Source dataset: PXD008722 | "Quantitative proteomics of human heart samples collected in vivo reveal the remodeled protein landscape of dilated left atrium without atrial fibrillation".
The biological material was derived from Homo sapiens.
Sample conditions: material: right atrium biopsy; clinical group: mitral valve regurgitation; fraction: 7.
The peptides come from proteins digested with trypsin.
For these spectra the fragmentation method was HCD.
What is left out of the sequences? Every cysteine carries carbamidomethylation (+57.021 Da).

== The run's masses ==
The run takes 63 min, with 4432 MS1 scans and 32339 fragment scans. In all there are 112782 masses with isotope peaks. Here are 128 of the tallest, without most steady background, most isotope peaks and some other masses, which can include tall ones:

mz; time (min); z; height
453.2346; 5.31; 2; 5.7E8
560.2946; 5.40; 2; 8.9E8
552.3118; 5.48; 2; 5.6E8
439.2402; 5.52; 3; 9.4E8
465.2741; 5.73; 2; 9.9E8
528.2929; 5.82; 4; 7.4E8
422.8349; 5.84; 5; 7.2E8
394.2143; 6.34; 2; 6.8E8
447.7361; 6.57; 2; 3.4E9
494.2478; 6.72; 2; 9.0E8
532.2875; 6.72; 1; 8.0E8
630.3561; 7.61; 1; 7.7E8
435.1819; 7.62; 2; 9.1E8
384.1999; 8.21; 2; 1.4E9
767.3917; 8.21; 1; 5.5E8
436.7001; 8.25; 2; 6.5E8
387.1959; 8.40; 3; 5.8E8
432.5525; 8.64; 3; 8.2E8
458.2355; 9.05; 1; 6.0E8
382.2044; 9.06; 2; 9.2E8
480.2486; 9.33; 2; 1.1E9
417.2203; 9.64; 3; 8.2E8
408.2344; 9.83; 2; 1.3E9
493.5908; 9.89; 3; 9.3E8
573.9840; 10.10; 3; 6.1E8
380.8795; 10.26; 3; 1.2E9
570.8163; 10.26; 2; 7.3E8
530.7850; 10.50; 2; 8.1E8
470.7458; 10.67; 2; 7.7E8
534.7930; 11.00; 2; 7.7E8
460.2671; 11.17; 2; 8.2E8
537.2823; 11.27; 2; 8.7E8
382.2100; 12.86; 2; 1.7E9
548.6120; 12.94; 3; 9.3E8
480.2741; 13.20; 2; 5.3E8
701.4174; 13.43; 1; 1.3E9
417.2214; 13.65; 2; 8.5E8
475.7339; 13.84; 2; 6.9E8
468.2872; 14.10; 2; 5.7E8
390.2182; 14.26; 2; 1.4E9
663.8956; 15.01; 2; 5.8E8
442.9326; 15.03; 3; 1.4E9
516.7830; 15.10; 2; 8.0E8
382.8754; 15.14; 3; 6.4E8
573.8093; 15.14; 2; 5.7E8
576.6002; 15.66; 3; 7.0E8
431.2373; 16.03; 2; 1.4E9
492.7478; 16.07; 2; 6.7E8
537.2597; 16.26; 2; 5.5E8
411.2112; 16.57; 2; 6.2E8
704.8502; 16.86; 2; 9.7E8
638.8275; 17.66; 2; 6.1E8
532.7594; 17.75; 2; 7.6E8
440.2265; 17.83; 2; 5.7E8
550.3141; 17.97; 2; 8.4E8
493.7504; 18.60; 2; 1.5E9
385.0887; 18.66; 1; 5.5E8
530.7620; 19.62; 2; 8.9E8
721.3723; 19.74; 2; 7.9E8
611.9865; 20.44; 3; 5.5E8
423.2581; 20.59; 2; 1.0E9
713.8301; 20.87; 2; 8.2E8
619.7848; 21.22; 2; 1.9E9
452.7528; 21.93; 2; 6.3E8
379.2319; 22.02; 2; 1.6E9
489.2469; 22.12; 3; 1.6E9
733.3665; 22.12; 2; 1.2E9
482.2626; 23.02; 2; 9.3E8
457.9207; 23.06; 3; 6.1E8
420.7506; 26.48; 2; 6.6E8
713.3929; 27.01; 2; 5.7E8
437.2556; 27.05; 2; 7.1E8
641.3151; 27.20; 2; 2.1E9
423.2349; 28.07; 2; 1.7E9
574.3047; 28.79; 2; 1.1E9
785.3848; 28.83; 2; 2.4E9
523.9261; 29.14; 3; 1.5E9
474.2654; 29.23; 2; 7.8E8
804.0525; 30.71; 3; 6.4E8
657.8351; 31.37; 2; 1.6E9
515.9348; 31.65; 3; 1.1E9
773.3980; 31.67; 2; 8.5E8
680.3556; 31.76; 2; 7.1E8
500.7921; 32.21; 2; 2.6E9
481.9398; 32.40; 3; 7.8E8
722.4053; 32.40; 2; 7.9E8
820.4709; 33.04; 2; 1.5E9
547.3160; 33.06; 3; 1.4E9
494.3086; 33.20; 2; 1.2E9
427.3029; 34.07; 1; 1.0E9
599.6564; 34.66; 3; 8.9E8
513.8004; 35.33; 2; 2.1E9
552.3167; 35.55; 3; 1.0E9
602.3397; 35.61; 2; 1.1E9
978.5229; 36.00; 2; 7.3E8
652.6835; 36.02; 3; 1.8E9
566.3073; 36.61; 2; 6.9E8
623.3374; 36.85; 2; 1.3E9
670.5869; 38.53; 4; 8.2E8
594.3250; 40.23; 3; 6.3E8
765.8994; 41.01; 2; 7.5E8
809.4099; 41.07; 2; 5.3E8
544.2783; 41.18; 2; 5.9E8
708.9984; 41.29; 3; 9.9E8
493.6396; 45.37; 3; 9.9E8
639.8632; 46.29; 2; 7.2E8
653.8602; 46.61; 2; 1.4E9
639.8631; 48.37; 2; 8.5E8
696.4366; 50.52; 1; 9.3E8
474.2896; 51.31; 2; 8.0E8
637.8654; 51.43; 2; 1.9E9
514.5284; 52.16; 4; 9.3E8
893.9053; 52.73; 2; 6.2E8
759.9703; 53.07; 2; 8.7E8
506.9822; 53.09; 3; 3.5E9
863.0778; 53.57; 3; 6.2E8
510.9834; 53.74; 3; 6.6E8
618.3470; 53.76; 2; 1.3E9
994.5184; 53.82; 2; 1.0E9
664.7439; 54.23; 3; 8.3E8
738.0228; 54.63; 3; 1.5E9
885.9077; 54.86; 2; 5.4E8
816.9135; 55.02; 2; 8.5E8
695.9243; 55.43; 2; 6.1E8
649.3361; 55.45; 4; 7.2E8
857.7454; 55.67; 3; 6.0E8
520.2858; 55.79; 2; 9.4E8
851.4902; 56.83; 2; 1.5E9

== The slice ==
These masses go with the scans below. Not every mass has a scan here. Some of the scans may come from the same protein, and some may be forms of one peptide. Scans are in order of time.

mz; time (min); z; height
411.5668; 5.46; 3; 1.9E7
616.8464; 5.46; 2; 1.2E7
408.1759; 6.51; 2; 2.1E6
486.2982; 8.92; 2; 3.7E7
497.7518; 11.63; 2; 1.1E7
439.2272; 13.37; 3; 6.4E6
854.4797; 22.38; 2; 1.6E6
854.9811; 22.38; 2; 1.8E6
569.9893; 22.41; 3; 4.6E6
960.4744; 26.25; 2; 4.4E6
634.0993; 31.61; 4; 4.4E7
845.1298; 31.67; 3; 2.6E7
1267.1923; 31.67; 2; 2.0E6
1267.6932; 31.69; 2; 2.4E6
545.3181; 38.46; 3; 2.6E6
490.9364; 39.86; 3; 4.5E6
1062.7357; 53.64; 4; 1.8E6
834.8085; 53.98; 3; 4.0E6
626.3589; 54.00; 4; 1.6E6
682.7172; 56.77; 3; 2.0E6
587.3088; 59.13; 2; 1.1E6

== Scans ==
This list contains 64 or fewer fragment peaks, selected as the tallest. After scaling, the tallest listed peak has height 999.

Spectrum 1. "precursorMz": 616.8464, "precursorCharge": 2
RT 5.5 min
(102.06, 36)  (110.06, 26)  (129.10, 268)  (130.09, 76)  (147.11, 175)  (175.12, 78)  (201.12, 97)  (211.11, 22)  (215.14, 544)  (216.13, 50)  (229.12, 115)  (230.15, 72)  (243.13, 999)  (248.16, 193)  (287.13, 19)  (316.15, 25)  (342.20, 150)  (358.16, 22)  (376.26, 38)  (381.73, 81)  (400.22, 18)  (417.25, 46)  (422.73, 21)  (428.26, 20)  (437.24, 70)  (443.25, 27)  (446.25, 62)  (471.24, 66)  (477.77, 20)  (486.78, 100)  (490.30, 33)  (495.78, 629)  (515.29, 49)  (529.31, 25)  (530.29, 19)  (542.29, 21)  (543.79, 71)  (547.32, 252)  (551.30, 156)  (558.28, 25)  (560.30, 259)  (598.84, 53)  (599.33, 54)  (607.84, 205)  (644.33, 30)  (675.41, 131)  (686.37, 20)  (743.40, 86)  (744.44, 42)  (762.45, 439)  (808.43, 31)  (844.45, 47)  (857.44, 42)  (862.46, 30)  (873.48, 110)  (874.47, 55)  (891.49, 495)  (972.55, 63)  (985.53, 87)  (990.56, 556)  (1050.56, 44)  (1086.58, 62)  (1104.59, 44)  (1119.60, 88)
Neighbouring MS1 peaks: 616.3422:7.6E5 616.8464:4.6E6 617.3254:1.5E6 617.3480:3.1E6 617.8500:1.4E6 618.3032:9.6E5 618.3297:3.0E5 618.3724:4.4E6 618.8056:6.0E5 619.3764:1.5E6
Ion assignments:
- y1, 147.11
- y2, 248.16
- y3, 376.26
- y4, 490.30
- y5, 547.32
- y6, 675.41
- y7, 762.45
- y7 2+, 381.73
- y8, 891.49
- y8 2+, 446.25
- y9, 990.56
- y9 2+, 495.78
- y10, 1119.60
- y10 2+, 560.30
- b2, 243.13
- b3, 342.20
- b4, 471.24
- b5, 558.28
- b6, 686.37
- b8, 857.44
- b9, 985.53
- b10, 1086.58
- b10 2+, 543.79
- y1-H2O, 129.10
- y1-NH3, 130.09
- y2-H2O, 230.15
- y5-H2O, 529.31
- y5-NH3, 530.29
- y7-H2O, 744.44
- y8-H2O, 873.48
- y8-NH3, 874.47
- y8-H2O 2+, 437.24
- y9-H2O, 972.55
- y9-H2O 2+, 486.78
- y10-H2O 2+, 551.30
- a2, 215.14
- a4, 443.25
- p-H2O 2+, 607.84
- internal EV-CO, 201.12
- internal EV-H2O, 211.11
- internal SK, 216.13
- internal EV, 229.12
- internal VES, 316.15
- internal EVE, 358.16
- imm(E), 102.06
Likeliest peptide: LEVESKGNKTK (99%)

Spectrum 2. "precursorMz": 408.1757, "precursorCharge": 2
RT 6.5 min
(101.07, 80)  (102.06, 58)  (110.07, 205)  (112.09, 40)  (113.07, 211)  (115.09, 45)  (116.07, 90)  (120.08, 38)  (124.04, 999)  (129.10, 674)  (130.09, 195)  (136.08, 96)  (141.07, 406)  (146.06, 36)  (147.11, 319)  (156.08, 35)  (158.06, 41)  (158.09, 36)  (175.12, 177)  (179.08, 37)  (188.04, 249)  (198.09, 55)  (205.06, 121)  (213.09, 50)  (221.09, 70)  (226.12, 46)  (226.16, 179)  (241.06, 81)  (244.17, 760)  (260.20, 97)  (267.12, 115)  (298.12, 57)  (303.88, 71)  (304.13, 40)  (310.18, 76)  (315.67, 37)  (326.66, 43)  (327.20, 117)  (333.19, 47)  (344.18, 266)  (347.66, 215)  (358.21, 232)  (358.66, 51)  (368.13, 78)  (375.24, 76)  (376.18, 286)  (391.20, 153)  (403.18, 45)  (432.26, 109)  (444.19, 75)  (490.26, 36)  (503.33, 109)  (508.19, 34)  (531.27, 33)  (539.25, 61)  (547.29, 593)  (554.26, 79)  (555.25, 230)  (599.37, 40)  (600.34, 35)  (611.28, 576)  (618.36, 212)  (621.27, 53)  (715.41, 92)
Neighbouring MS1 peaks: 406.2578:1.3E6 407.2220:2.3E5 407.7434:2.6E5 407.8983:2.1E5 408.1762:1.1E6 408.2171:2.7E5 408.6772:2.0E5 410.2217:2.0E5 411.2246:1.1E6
Ion assignments:
- y1, 147.11
- y2, 244.17
- y3, 391.20
- y4, 554.26
- y5, 611.28
- b2, 205.06
- y1-H2O, 129.10
- y1-NH3, 130.09
- y2-H2O, 226.16
- y3-CH4SO, 327.20
- y4-CH4SO, 490.26
- y5-CH4SO, 547.29
- b2-CH4SO, 141.07
- b3-CH4SO, 198.09
- b5-CH4SO, 508.19
- p-CH4SO 2+, 376.18
- internal M[Oxidation]GY, 368.13
- imm(Y), 136.08
Likeliest peptide: GM[Oxidation]GYM[Oxidation]PK (99%)

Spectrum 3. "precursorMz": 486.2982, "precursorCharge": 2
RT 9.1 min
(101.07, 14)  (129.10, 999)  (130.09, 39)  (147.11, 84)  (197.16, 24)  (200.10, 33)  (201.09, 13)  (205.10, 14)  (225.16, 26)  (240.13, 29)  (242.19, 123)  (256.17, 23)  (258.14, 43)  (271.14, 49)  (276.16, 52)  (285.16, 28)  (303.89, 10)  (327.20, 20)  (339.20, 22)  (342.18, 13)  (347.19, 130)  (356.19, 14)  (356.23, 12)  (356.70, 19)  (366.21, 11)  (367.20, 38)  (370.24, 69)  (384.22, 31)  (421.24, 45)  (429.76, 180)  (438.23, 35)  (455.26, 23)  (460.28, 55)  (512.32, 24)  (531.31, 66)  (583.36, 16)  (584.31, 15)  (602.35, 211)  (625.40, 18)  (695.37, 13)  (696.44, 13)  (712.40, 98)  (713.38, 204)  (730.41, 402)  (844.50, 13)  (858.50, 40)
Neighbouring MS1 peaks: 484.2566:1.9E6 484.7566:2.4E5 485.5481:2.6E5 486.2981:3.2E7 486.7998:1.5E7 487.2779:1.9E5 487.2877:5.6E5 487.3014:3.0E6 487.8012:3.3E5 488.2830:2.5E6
Ion assignments:
- y1, 147.11
- y2, 276.16
- y3, 347.19
- y4, 460.28
- y5, 531.31
- y6, 602.35
- y7, 730.41
- y8, 858.50
- y8 2+, 429.76
- b2, 242.19
- b3, 370.24
- b5, 512.32
- b6, 625.40
- b7, 696.44
- y1-H2O, 129.10
- y1-NH3, 130.09
- y2-H2O, 258.14
- y7-H2O, 712.40
- y7-NH3, 713.38
- y7-H2O 2+, 356.70
- y8-NH3 2+, 421.24
- b2-NH3, 225.16
- internal QA, 200.10
- internal AE, 201.09
- internal AAI, 256.17
- internal QAA, 271.14
- internal AAIA, 327.20
- internal QAAI, 384.22
- imm(Q), 101.07
Likeliest peptide: LKQAAIAEK (99%)

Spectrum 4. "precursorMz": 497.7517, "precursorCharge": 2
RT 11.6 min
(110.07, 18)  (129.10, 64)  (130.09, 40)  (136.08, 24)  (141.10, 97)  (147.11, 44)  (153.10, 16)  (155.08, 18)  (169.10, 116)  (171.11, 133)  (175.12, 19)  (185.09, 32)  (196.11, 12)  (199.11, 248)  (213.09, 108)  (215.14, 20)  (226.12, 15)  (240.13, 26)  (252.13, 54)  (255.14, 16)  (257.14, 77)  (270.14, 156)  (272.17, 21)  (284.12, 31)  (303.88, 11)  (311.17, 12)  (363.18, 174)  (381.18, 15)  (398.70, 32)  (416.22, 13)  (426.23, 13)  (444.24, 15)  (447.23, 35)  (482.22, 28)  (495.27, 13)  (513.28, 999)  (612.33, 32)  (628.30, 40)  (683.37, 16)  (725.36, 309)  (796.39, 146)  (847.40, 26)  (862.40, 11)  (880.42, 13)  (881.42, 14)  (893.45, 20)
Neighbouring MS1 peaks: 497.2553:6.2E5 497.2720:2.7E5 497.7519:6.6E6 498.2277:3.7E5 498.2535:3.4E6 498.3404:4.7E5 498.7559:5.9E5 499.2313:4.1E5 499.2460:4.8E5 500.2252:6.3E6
Ion assignments:
- y1, 175.12
- y2, 272.17
- y4, 416.22
- y5, 513.28
- y5 2+, 257.14
- y6, 628.30
- y7, 725.36
- y7 2+, 363.18
- y8, 796.39
- y8 2+, 398.70
- y9, 893.45
- y9 2+, 447.23
- b2, 199.11
- b3, 270.14
- b5, 482.22
- y2-NH3, 255.14
- y5-H2O, 495.27
- b3-H2O, 252.13
- a2, 171.11
- internal PA-CO, 141.10
- internal PG, 155.08
- internal PA, 169.10
- internal SP, 185.09
- internal PD, 213.09
- internal APD, 284.12
- internal PAPD, 381.18
Likeliest peptide: TPAPDPGSPR (99%)

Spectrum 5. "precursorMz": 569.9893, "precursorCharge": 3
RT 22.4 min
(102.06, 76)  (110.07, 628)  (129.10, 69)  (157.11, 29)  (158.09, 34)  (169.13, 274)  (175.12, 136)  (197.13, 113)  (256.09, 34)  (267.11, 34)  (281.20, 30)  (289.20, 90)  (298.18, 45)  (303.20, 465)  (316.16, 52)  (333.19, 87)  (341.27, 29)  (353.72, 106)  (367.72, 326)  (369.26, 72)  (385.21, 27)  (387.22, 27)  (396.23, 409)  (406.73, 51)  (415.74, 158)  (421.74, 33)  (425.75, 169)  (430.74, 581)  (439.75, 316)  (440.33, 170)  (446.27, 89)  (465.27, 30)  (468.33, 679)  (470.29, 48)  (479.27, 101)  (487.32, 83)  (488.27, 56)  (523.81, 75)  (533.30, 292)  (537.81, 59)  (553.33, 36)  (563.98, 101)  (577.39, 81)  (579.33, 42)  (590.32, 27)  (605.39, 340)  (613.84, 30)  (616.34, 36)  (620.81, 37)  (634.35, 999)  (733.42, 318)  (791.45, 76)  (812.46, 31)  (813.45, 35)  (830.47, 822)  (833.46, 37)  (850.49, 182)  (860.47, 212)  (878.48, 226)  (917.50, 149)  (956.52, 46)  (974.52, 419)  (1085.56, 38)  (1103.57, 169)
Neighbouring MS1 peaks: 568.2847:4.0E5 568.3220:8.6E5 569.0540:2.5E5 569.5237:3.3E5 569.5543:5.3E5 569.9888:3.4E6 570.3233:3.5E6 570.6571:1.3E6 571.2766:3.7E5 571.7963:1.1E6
Ion assignments:
- y1, 175.12
- y3, 333.19
- y4, 446.27
- y5, 533.30
- y6, 634.35
- y7, 733.42
- y8, 830.47
- y8 2+, 415.74
- y9, 917.50
- y10, 974.52
- y11, 1103.57
- y12 2+, 620.81
- b3, 369.26
- b4, 468.33
- b5, 605.39
- b5 2+, 303.20
- b6 2+, 367.72
- b7, 791.45
- b7 2+, 396.23
- b8, 878.48
- b8 2+, 439.75
- b9 2+, 488.27
- b10 2+, 537.81
- y1-H2O, 157.11
- y1-NH3, 158.09
- y3-NH3, 316.16
- y6-H2O, 616.34
- y8-H2O, 812.46
- y8-H2O 2+, 406.73
- y10-H2O, 956.52
- y11-H2O, 1085.56
- b7-H2O 2+, 387.22
- b8-H2O, 860.47
- b8-H2O 2+, 430.74
- b9-H2O 2+, 479.27
- b11-H2O 2+, 579.33
- a3, 341.27
- a4, 440.33
- a5, 577.39
- a8, 850.49
- p-H2O 3+, 563.98
- internal PV-CO, 169.13
- internal PV, 197.13
- internal HE, 267.11
- internal PVT, 298.18
- internal SPVT, 385.21
- imm(E), 102.06
- imm(H), 110.07
Likeliest peptide: RLVVHEGSPVTSISAR (99%)

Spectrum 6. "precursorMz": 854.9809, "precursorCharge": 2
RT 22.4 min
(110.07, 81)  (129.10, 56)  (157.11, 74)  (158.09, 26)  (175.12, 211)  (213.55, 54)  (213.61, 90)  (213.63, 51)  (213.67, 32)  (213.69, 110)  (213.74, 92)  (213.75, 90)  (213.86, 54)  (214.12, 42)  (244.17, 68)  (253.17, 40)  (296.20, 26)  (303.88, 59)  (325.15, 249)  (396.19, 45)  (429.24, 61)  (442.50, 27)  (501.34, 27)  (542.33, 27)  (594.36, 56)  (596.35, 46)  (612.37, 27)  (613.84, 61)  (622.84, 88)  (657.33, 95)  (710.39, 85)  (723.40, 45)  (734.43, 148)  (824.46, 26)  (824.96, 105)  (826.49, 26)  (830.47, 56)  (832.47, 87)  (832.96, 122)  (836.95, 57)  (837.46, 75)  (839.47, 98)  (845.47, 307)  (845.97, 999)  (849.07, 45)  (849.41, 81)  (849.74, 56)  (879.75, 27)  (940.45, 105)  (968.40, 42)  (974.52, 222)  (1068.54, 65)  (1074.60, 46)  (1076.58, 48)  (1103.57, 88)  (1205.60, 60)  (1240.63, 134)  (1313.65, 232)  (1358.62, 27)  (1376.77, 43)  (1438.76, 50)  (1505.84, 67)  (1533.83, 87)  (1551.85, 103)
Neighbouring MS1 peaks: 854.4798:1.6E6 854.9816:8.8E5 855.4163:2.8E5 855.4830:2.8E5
Ion assignments:
- y1, 175.12
- y8, 830.47
- y10, 974.52
- y11, 1103.57
- y12, 1240.63
- y14, 1438.76
- y15, 1551.85
- b6, 734.43
- b10, 1074.60
- b15, 1533.83
- y1-H2O, 157.11
- y1-NH3, 158.09
- y4-NH3, 429.24
- b2-NH3, 253.17
- b12-H2O 2+, 622.84
- a15, 1505.84
- p-H2O 2+, 845.47
- p-NH3 2+, 845.97
- imm(H), 110.07
Likeliest peptide: RLVVHEGSPVTSISAR via the M+1 peak (99%)

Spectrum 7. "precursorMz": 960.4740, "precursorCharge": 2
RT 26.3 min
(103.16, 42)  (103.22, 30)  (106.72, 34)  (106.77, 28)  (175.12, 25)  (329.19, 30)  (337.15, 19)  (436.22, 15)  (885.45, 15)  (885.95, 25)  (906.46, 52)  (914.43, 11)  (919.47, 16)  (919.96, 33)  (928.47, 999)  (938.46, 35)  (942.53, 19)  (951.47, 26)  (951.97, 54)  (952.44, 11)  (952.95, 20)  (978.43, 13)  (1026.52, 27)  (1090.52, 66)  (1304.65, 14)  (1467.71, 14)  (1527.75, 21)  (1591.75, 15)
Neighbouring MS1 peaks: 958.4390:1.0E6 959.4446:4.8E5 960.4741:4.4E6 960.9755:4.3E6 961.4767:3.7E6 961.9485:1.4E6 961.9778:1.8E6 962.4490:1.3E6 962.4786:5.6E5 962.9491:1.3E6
Ion assignments:
- y1, 175.12
- y9, 978.43
- y15, 1591.75
- b3, 329.19
- y9-CH4SO, 914.43
- y15-CH4SO, 1527.75
- p-CH4SO 2+, 928.47
- p-H2O 2+, 951.47
- p-NH3 2+, 951.97
Likeliest peptide: TARPFGIQAPGGTSQM[Oxidation]ER (60%)

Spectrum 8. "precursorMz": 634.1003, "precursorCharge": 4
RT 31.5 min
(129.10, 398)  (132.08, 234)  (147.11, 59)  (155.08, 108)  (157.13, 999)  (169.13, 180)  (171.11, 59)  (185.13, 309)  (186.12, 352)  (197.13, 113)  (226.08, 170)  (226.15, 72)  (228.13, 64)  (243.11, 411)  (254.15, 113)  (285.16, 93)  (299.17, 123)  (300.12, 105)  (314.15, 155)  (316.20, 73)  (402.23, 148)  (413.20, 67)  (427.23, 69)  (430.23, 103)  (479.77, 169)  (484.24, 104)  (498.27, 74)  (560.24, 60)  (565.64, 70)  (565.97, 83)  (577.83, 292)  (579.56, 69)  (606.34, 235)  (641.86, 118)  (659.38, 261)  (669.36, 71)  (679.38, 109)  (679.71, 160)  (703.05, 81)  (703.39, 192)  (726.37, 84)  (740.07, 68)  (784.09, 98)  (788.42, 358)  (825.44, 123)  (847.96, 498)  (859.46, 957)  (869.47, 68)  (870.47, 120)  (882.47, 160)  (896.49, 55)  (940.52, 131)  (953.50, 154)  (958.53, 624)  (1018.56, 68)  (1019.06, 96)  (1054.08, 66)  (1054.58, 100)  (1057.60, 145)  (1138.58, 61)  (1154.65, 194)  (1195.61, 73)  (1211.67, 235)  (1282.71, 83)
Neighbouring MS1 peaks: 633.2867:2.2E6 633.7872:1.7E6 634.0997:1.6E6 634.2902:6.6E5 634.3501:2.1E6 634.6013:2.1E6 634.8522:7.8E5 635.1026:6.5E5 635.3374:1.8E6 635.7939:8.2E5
Ion assignments:
- y1, 147.11
- y4, 402.23
- y6, 659.38
- y7, 788.42
- y8, 859.46
- y8 2+, 430.23
- y9, 958.53
- y9 2+, 479.77
- y10, 1057.60
- y11, 1154.65
- y11 2+, 577.83
- y12, 1211.67
- y12 2+, 606.34
- y13, 1282.71
- y13 2+, 641.86
- y17 2+, 847.96
- y17 3+, 565.64
- y19 2+, 940.52
- y21 2+, 1018.56
- y21 3+, 679.38
- y22 2+, 1054.08
- y22 3+, 703.05
- b2, 185.13
- b3, 299.17
- b4, 427.23
- b5, 498.27
- b12, 1138.58
- y1-H2O, 129.10
- a2, 157.13
- internal GP, 155.08
- internal PV-CO, 169.13
- internal VA, 171.11
- internal GK, 186.12
- internal PV, 197.13
- internal KP, 226.15
- internal IN, 228.13
- internal NQ, 243.11
- internal GPV, 254.15
- internal AGVG, 285.16
- internal PSD, 300.12
- internal NQA, 314.15
- internal PSDL, 413.20
- internal PSDLA, 484.24
- y17 3+ iso1, 565.97
- y21 3+ iso1, 679.71
- y22 3+ iso1, 703.39
- y21 2+ iso1, 1019.06
- y22 2+ iso1, 1054.58
Likeliest peptide: AINQAGVGKPSDLAGPVVAETRPGTK (99%)

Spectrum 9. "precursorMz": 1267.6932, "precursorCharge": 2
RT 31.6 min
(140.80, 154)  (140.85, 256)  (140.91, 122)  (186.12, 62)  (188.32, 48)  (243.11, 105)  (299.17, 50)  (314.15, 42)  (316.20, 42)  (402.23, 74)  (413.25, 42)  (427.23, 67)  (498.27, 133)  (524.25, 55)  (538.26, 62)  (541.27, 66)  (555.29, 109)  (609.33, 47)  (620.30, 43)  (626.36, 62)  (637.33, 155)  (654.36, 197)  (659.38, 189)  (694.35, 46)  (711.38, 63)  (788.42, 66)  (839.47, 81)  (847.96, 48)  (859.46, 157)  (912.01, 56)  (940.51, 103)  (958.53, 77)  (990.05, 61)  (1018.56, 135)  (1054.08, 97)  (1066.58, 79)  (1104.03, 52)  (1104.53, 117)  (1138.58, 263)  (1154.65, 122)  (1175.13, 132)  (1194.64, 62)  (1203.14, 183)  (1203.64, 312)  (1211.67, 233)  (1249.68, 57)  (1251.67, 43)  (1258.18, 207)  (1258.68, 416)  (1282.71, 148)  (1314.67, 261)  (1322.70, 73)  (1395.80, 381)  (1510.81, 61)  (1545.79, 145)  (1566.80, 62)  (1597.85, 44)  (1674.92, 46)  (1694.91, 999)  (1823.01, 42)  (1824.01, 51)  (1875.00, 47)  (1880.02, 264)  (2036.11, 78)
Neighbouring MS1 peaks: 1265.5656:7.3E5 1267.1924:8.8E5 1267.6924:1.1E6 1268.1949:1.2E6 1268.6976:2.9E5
Ion assignments:
- y4, 402.23
- y6, 659.38
- y7, 788.42
- y8, 859.46
- y9, 958.53
- y11, 1154.65
- y12, 1211.67
- y13, 1282.71
- y14, 1395.80
- y15, 1510.81
- y16, 1597.85
- y17, 1694.91
- y17 2+, 847.96
- y18, 1823.01
- y18 2+, 912.01
- y19, 1880.02
- y19 2+, 940.51
- y20 2+, 990.05
- y21, 2036.11
- y21 2+, 1018.56
- y22 2+, 1054.08
- y24 2+, 1175.13
- b3, 299.17
- b4, 427.23
- b5, 498.27
- b6, 555.29
- b7, 654.36
- b8, 711.38
- b9, 839.47
- b12, 1138.58
- b13, 1251.67
- b14, 1322.70
- b18, 1674.92
- b20, 1875.00
- b22 2+, 1066.58
- y12-NH3, 1194.64
- b6-NH3, 538.26
- b7-NH3, 637.33
- b8-NH3, 694.35
- a7, 626.36
- p-H2O 2+, 1258.18
- p-NH3 2+, 1258.68
- internal GK, 186.12
- internal NQ, 243.11
- internal NQA, 314.15
- y18 iso1, 1824.01
Likeliest peptide: AINQAGVGKPSDLAGPVVAETRPGTK via the M+1 peak (99%)

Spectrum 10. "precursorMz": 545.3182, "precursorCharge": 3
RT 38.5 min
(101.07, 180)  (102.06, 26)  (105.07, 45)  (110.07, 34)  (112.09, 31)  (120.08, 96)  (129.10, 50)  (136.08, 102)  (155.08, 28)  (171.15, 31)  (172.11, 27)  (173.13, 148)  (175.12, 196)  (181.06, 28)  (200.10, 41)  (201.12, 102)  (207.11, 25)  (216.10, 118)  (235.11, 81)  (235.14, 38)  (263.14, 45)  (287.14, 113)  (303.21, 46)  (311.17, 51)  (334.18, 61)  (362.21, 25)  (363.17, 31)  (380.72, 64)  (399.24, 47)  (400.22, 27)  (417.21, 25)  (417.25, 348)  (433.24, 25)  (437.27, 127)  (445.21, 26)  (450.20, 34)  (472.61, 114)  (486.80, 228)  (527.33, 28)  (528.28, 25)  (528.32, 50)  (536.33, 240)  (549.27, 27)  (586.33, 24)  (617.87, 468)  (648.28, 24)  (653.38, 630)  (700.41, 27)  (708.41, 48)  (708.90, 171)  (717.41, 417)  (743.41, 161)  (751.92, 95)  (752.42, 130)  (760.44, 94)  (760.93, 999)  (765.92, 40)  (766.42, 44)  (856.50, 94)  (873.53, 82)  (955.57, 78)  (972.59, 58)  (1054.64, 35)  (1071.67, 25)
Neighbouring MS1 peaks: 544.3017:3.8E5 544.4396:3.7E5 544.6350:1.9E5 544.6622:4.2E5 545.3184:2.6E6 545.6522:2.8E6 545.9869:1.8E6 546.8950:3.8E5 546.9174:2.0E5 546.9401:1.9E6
Ion assignments:
- y1, 175.12
- y7, 760.44
- y7 2+, 380.72
- y8, 873.53
- y8 2+, 437.27
- y9, 972.59
- y9 2+, 486.80
- y10, 1071.67
- y10 2+, 536.33
- y11 2+, 617.87
- y12 2+, 653.38
- y13 2+, 717.41
- y14 2+, 760.93
- b2, 201.12
- b4, 400.22
- y9-NH3, 955.57
- y10-NH3, 1054.64
- y13-H2O 2+, 708.41
- y13-NH3 2+, 708.90
- y14-H2O 2+, 751.92
- y14-NH3 2+, 752.42
- b3-H2O, 311.17
- b7-H2O, 743.41
- b8-H2O, 856.50
- a2, 173.13
- internal QA-CO, 172.11
- internal QA, 200.10
- internal AY-CO, 207.11
- internal SQ, 216.10
- internal AY, 235.11
- internal YV-CO, 235.14
- internal YV, 263.14
- internal SQA, 287.14
- internal AYV, 334.18
- internal YVV, 362.21
- internal QAY, 363.17
- internal AYVV, 433.24
- internal SQAY, 450.20
- imm(Q), 101.07
- imm(R-NH3), 112.09
- imm(Y), 136.08
Likeliest peptide: ISQAYVVLGSATLRR (99%)

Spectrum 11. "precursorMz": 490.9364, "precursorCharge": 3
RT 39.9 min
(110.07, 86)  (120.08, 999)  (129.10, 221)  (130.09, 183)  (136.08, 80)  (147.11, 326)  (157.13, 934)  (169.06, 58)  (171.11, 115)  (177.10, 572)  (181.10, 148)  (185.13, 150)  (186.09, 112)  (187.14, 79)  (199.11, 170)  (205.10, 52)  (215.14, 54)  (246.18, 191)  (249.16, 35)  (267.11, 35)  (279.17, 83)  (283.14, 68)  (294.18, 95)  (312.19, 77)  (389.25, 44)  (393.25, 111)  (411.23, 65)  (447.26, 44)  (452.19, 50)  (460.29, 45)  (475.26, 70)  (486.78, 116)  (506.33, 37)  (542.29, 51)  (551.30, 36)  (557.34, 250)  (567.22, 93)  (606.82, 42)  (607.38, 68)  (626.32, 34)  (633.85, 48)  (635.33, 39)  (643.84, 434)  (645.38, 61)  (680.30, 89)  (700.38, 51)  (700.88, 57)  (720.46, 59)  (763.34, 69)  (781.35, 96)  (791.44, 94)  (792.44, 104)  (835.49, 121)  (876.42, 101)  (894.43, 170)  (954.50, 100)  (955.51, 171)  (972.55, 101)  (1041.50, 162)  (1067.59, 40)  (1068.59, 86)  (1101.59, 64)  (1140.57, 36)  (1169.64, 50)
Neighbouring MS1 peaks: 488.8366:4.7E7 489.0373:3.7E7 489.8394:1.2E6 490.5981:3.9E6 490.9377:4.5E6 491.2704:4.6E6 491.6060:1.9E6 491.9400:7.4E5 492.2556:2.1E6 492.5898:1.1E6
Ion assignments:
- y1, 147.11
- y2, 246.18
- y3, 393.25
- y4, 506.33
- y5, 607.38
- y6, 720.46
- y7, 835.49
- y8, 972.55
- y8 2+, 486.78
- y9, 1101.59
- y9 2+, 551.30
- y11 2+, 643.84
- y12 2+, 700.38
- b2, 185.13
- y1-H2O, 129.10
- y1-NH3, 130.09
- y9-H2O 2+, 542.29
- y10-NH3 2+, 606.82
- y11-NH3 2+, 635.33
- a2, 157.13
- internal LG, 171.11
- internal GQ, 186.09
- internal IT-CO, 187.14
- internal IT, 215.14
- internal EH, 267.11
- internal GQEH, 452.19
- imm(H), 110.07
- imm(F), 120.08
- y12 2+ iso1, 700.88
Likeliest peptide: ALGQEHDITLFVK (99%)

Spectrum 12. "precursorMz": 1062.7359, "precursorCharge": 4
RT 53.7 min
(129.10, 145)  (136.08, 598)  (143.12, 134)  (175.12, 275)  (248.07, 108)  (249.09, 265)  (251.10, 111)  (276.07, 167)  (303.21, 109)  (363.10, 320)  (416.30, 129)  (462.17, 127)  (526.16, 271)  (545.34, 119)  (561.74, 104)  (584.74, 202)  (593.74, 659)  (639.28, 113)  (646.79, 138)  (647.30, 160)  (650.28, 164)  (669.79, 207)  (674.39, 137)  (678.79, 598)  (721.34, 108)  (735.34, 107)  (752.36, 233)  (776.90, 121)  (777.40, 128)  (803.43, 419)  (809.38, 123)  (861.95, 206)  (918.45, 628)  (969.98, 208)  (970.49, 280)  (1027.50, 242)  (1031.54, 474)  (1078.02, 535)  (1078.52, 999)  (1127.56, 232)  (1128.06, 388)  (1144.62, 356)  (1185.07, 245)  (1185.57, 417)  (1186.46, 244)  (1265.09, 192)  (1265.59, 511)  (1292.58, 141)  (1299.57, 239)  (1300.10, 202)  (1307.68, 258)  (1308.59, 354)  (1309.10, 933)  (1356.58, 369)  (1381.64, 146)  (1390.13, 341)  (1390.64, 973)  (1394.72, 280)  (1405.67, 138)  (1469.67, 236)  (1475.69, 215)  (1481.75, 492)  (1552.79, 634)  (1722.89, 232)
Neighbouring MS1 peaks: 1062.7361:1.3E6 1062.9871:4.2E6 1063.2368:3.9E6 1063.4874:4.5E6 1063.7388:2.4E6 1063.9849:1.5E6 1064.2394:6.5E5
Ion assignments:
- y1, 175.12
- y2, 303.21
- y3, 416.30
- y4, 545.34
- y5, 674.39
- y6, 803.43
- y7, 918.45
- y8, 1031.54
- y9, 1144.62
- y10, 1307.68
- y11, 1394.72
- y12, 1481.75
- y13, 1552.79
- y13 2+, 776.90
- y15, 1722.89
- y15 2+, 861.95
- y17 2+, 969.98
- y18 2+, 1027.50
- y19 2+, 1078.02
- y20 2+, 1127.56
- y21 2+, 1185.07
- y22 2+, 1265.09
- y24 2+, 1390.13
- b2, 249.09
- b5, 639.28
- b6, 752.36
- b7, 809.38
- b10 2+, 593.74
- b11, 1299.57
- b11 2+, 650.28
- b12, 1356.58
- b12 2+, 678.79
- b13, 1469.67
- b13 2+, 735.34
- y23-NH3 2+, 1300.10
- b10-H2O 2+, 584.74
- b12-CH4SO, 1292.58
- b12-H2O 2+, 669.79
- b13-CH4SO, 1405.67
- internal SC, 248.07
- internal YS, 251.10
- internal CD, 276.07
- internal SCD, 363.10
- internal SCDV, 462.17
- internal YSCD, 526.16
- imm(Y), 136.08
- y13 2+ iso1, 777.40
- y17 2+ iso1, 970.49
- y19 2+ iso1, 1078.52
- y20 2+ iso1, 1128.06
- y21 2+ iso1, 1185.57
- y22 2+ iso1, 1265.59
- y24 2+ iso1, 1390.64
Likeliest peptide: M[Oxidation]TFKDLGM[Oxidation]DDLGIYSCDVTDTDGIASSYLIDEEELKR (99%)

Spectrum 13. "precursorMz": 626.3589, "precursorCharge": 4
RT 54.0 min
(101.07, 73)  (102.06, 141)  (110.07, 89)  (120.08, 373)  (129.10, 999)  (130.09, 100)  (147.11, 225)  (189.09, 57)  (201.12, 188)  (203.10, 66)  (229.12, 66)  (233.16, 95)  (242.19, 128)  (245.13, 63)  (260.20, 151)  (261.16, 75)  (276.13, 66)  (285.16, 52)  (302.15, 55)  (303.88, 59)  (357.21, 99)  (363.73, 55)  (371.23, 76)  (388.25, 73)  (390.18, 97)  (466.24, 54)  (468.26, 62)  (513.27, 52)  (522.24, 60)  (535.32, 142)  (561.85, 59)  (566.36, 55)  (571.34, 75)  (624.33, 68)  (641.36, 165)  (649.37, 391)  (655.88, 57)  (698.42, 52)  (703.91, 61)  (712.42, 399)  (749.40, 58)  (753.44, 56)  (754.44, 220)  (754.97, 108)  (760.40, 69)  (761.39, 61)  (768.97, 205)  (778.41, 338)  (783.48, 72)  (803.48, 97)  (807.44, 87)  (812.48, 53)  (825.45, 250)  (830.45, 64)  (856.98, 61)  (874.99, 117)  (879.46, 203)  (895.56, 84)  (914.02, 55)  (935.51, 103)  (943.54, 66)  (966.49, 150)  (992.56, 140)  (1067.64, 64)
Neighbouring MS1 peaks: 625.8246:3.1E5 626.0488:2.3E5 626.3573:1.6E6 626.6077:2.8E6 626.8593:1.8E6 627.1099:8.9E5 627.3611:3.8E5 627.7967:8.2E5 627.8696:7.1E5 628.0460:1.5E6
Ion assignments:
- y1, 147.11
- y2, 260.20
- y3, 388.25
- y4, 535.32
- y5, 649.37
- y6, 778.41
- y7, 879.46
- y8, 966.49
- y14 2+, 825.45
- y15 2+, 874.99
- b2, 242.19
- b3, 357.21
- b6, 641.36
- b7, 754.44
- b10 2+, 561.85
- b13 2+, 712.42
- b14 2+, 768.97
- b15 2+, 812.48
- y1-H2O, 129.10
- y1-NH3, 130.09
- y3-NH3, 371.23
- y6-H2O, 760.40
- y6-NH3, 761.39
- b6-NH3, 624.33
- b13-NH3 2+, 703.91
- b15-H2O 2+, 803.48
- internal ST, 189.09
- internal LS, 201.12
- internal DL, 229.12
- internal FQ, 276.13
- internal LGN, 285.16
- internal PFG, 302.15
- internal NFQ, 390.18
- imm(Q), 101.07
- imm(E), 102.06
- imm(F), 120.08
Likeliest peptide: LKDLGNLVLRPFGLSTENFQIK (99%)

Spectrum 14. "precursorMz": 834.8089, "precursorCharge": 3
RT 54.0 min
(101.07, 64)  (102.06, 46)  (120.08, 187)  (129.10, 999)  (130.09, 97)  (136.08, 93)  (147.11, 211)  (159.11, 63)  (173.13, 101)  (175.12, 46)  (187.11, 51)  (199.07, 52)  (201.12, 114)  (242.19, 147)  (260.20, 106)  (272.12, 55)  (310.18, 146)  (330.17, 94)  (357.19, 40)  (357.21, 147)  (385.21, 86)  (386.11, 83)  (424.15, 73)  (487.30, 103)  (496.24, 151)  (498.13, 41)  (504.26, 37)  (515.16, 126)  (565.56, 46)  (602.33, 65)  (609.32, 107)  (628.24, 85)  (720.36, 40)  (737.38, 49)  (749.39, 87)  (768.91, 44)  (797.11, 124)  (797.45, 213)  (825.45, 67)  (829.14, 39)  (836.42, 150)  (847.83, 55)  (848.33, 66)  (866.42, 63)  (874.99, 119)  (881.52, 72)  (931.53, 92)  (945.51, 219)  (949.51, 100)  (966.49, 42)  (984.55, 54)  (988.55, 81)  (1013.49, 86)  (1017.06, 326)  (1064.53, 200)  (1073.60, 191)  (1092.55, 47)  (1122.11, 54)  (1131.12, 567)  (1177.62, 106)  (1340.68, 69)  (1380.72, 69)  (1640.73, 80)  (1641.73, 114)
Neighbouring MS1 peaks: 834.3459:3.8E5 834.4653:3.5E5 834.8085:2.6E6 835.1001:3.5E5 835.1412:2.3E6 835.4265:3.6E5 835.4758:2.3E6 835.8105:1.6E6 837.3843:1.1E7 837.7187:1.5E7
Same neutral mass as scan 13, at another charge and at about the same time. The peaks in common include that scan's b2, b3, y1, y2, y8, y14 2+ and y15 2+.
Ion assignments:
- y1, 147.11
- y2, 260.20
- y8, 966.49
- y12, 1380.72
- y13 2+, 768.91
- y14 2+, 825.45
- y15 2+, 874.99
- y16 2+, 931.53
- y17 2+, 988.55
- y18 2+, 1017.06
- y19 2+, 1073.60
- y20 2+, 1131.12
- y21 3+, 797.11
- b2, 242.19
- b3, 357.21
- b18 2+, 984.55
- b20 2+, 1122.11
- y1-H2O, 129.10
- y1-NH3, 130.09
- p-NH3 3+, 829.14
- imm(Q), 101.07
- imm(E), 102.06
- imm(F), 120.08
- y21 3+ iso1, 797.45
Likeliest peptide: LKDLGNLVLRPFGLSTENFQIK (99%)

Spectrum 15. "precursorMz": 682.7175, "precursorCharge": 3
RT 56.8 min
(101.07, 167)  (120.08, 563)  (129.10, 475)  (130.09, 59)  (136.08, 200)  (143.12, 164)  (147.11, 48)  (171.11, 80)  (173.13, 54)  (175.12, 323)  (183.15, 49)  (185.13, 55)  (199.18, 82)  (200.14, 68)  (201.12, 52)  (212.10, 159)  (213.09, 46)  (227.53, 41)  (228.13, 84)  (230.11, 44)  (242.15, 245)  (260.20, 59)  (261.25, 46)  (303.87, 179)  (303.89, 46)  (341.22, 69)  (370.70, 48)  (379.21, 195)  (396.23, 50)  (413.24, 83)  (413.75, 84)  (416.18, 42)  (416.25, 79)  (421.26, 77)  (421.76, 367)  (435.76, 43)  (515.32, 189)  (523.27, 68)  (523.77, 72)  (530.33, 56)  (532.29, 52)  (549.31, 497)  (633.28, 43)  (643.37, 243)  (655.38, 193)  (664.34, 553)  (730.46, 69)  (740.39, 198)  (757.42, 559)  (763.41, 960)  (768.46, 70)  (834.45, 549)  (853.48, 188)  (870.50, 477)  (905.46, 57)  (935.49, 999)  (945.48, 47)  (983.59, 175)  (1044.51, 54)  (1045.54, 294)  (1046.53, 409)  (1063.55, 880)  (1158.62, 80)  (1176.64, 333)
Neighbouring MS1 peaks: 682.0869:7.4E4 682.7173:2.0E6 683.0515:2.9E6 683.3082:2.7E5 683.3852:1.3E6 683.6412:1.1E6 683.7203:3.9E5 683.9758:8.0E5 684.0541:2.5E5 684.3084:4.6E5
Ion assignments:
- y1, 175.12
- y3, 421.26
- y4, 549.31
- y5, 664.34
- y6, 763.41
- y7, 834.45
- y8, 935.49
- y9, 1063.55
- y10, 1176.64
- b4, 416.25
- b5, 515.32
- b6, 643.37
- b7, 757.42
- b7 2+, 379.21
- b8, 870.50
- b8 2+, 435.76
- b9, 983.59
- y9-H2O, 1045.54
- y9-NH3, 1046.53
- y9-H2O 2+, 523.27
- y10-H2O, 1158.62
- b7-NH3, 740.39
- b7-NH3 2+, 370.70
- b8-NH3, 853.48
- internal AV-CO, 143.12
- internal AV, 171.11
- internal VQ-CO, 200.14
- internal QT-H2O, 212.10
- internal VQ, 228.13
- internal QT, 230.11
- internal IQ, 242.15
- internal LVQ, 341.22
- imm(Q), 101.07
- imm(F), 120.08
- y9-H2O 2+ iso1, 523.77
Likeliest peptide: SSKLVQNIIQTAVDQFVR (99%)

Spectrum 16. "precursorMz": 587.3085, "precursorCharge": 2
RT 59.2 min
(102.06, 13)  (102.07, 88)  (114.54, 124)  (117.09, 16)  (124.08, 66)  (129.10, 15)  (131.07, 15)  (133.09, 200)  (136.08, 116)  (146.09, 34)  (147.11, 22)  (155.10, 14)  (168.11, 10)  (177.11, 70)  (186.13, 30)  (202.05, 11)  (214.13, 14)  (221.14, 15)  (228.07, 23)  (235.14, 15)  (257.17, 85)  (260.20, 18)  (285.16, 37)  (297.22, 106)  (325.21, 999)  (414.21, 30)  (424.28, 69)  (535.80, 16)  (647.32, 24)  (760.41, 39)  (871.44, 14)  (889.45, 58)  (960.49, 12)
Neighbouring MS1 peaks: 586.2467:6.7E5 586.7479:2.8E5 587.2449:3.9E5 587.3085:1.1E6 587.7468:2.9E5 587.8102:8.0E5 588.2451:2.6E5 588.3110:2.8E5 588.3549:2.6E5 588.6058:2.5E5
Ion assignments: no assignments
Likeliest peptide: unassigned

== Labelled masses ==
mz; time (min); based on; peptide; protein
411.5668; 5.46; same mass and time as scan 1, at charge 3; LEVESKGNKTK; MYOM1
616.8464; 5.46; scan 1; LEVESKGNKTK; MYOM1
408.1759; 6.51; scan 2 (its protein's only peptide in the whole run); GM[Oxidation]GYM[Oxidation]PK; CORO1A (or a close relative) (rests on one peptide)
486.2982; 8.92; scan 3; LKQAAIAEK; MYOM1
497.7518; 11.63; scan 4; TPAPDPGSPR; DNAJC30
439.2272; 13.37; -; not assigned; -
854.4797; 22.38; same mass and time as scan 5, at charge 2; RLVVHEGSPVTSISAR; WDR13
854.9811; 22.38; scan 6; RLVVHEGSPVTSISAR via the M+1 peak; WDR13
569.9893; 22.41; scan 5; RLVVHEGSPVTSISAR; WDR13
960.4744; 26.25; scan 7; TARPFGIQAPGGTSQM[Oxidation]ER (uncertain); SYNPO, if the peptide is right
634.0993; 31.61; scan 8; AINQAGVGKPSDLAGPVVAETRPGTK; MYOM1
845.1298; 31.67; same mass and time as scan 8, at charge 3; AINQAGVGKPSDLAGPVVAETRPGTK; MYOM1
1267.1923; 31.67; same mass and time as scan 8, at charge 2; AINQAGVGKPSDLAGPVVAETRPGTK; MYOM1
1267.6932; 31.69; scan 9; AINQAGVGKPSDLAGPVVAETRPGTK via the M+1 peak; MYOM1
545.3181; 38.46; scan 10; ISQAYVVLGSATLRR; DNAJC30
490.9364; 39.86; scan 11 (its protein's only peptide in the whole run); ALGQEHDITLFVK; CLIC6 (rests on one peptide)
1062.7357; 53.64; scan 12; M[Oxidation]TFKDLGM[Oxidation]DDLGIYSCDVTDTDGIASSYLIDEEELKR; MYOM1
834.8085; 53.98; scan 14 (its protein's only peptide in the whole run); LKDLGNLVLRPFGLSTENFQIK; TTC1 (rests on one peptide)
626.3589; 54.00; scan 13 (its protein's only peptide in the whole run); LKDLGNLVLRPFGLSTENFQIK; TTC1 (rests on one peptide)
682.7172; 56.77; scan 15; SSKLVQNIIQTAVDQFVR; AKAP12
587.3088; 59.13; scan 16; not assigned; -

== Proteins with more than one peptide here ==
- Scans 1, 3, 8, 9 and 12: 4 peptides of Myomesin-1 (MYOM1, P52179). These scans cover residues 1117-1142, 1184-1231 and 1561-1569 of its 1685 residues.
- Scans 4 and 10: 2 peptides of DnaJ homolog subfamily C member 30, mitochondrial (DNAJC30, Q96LL9). These scans cover residues 94-108 and 130-139 of its 226 residues.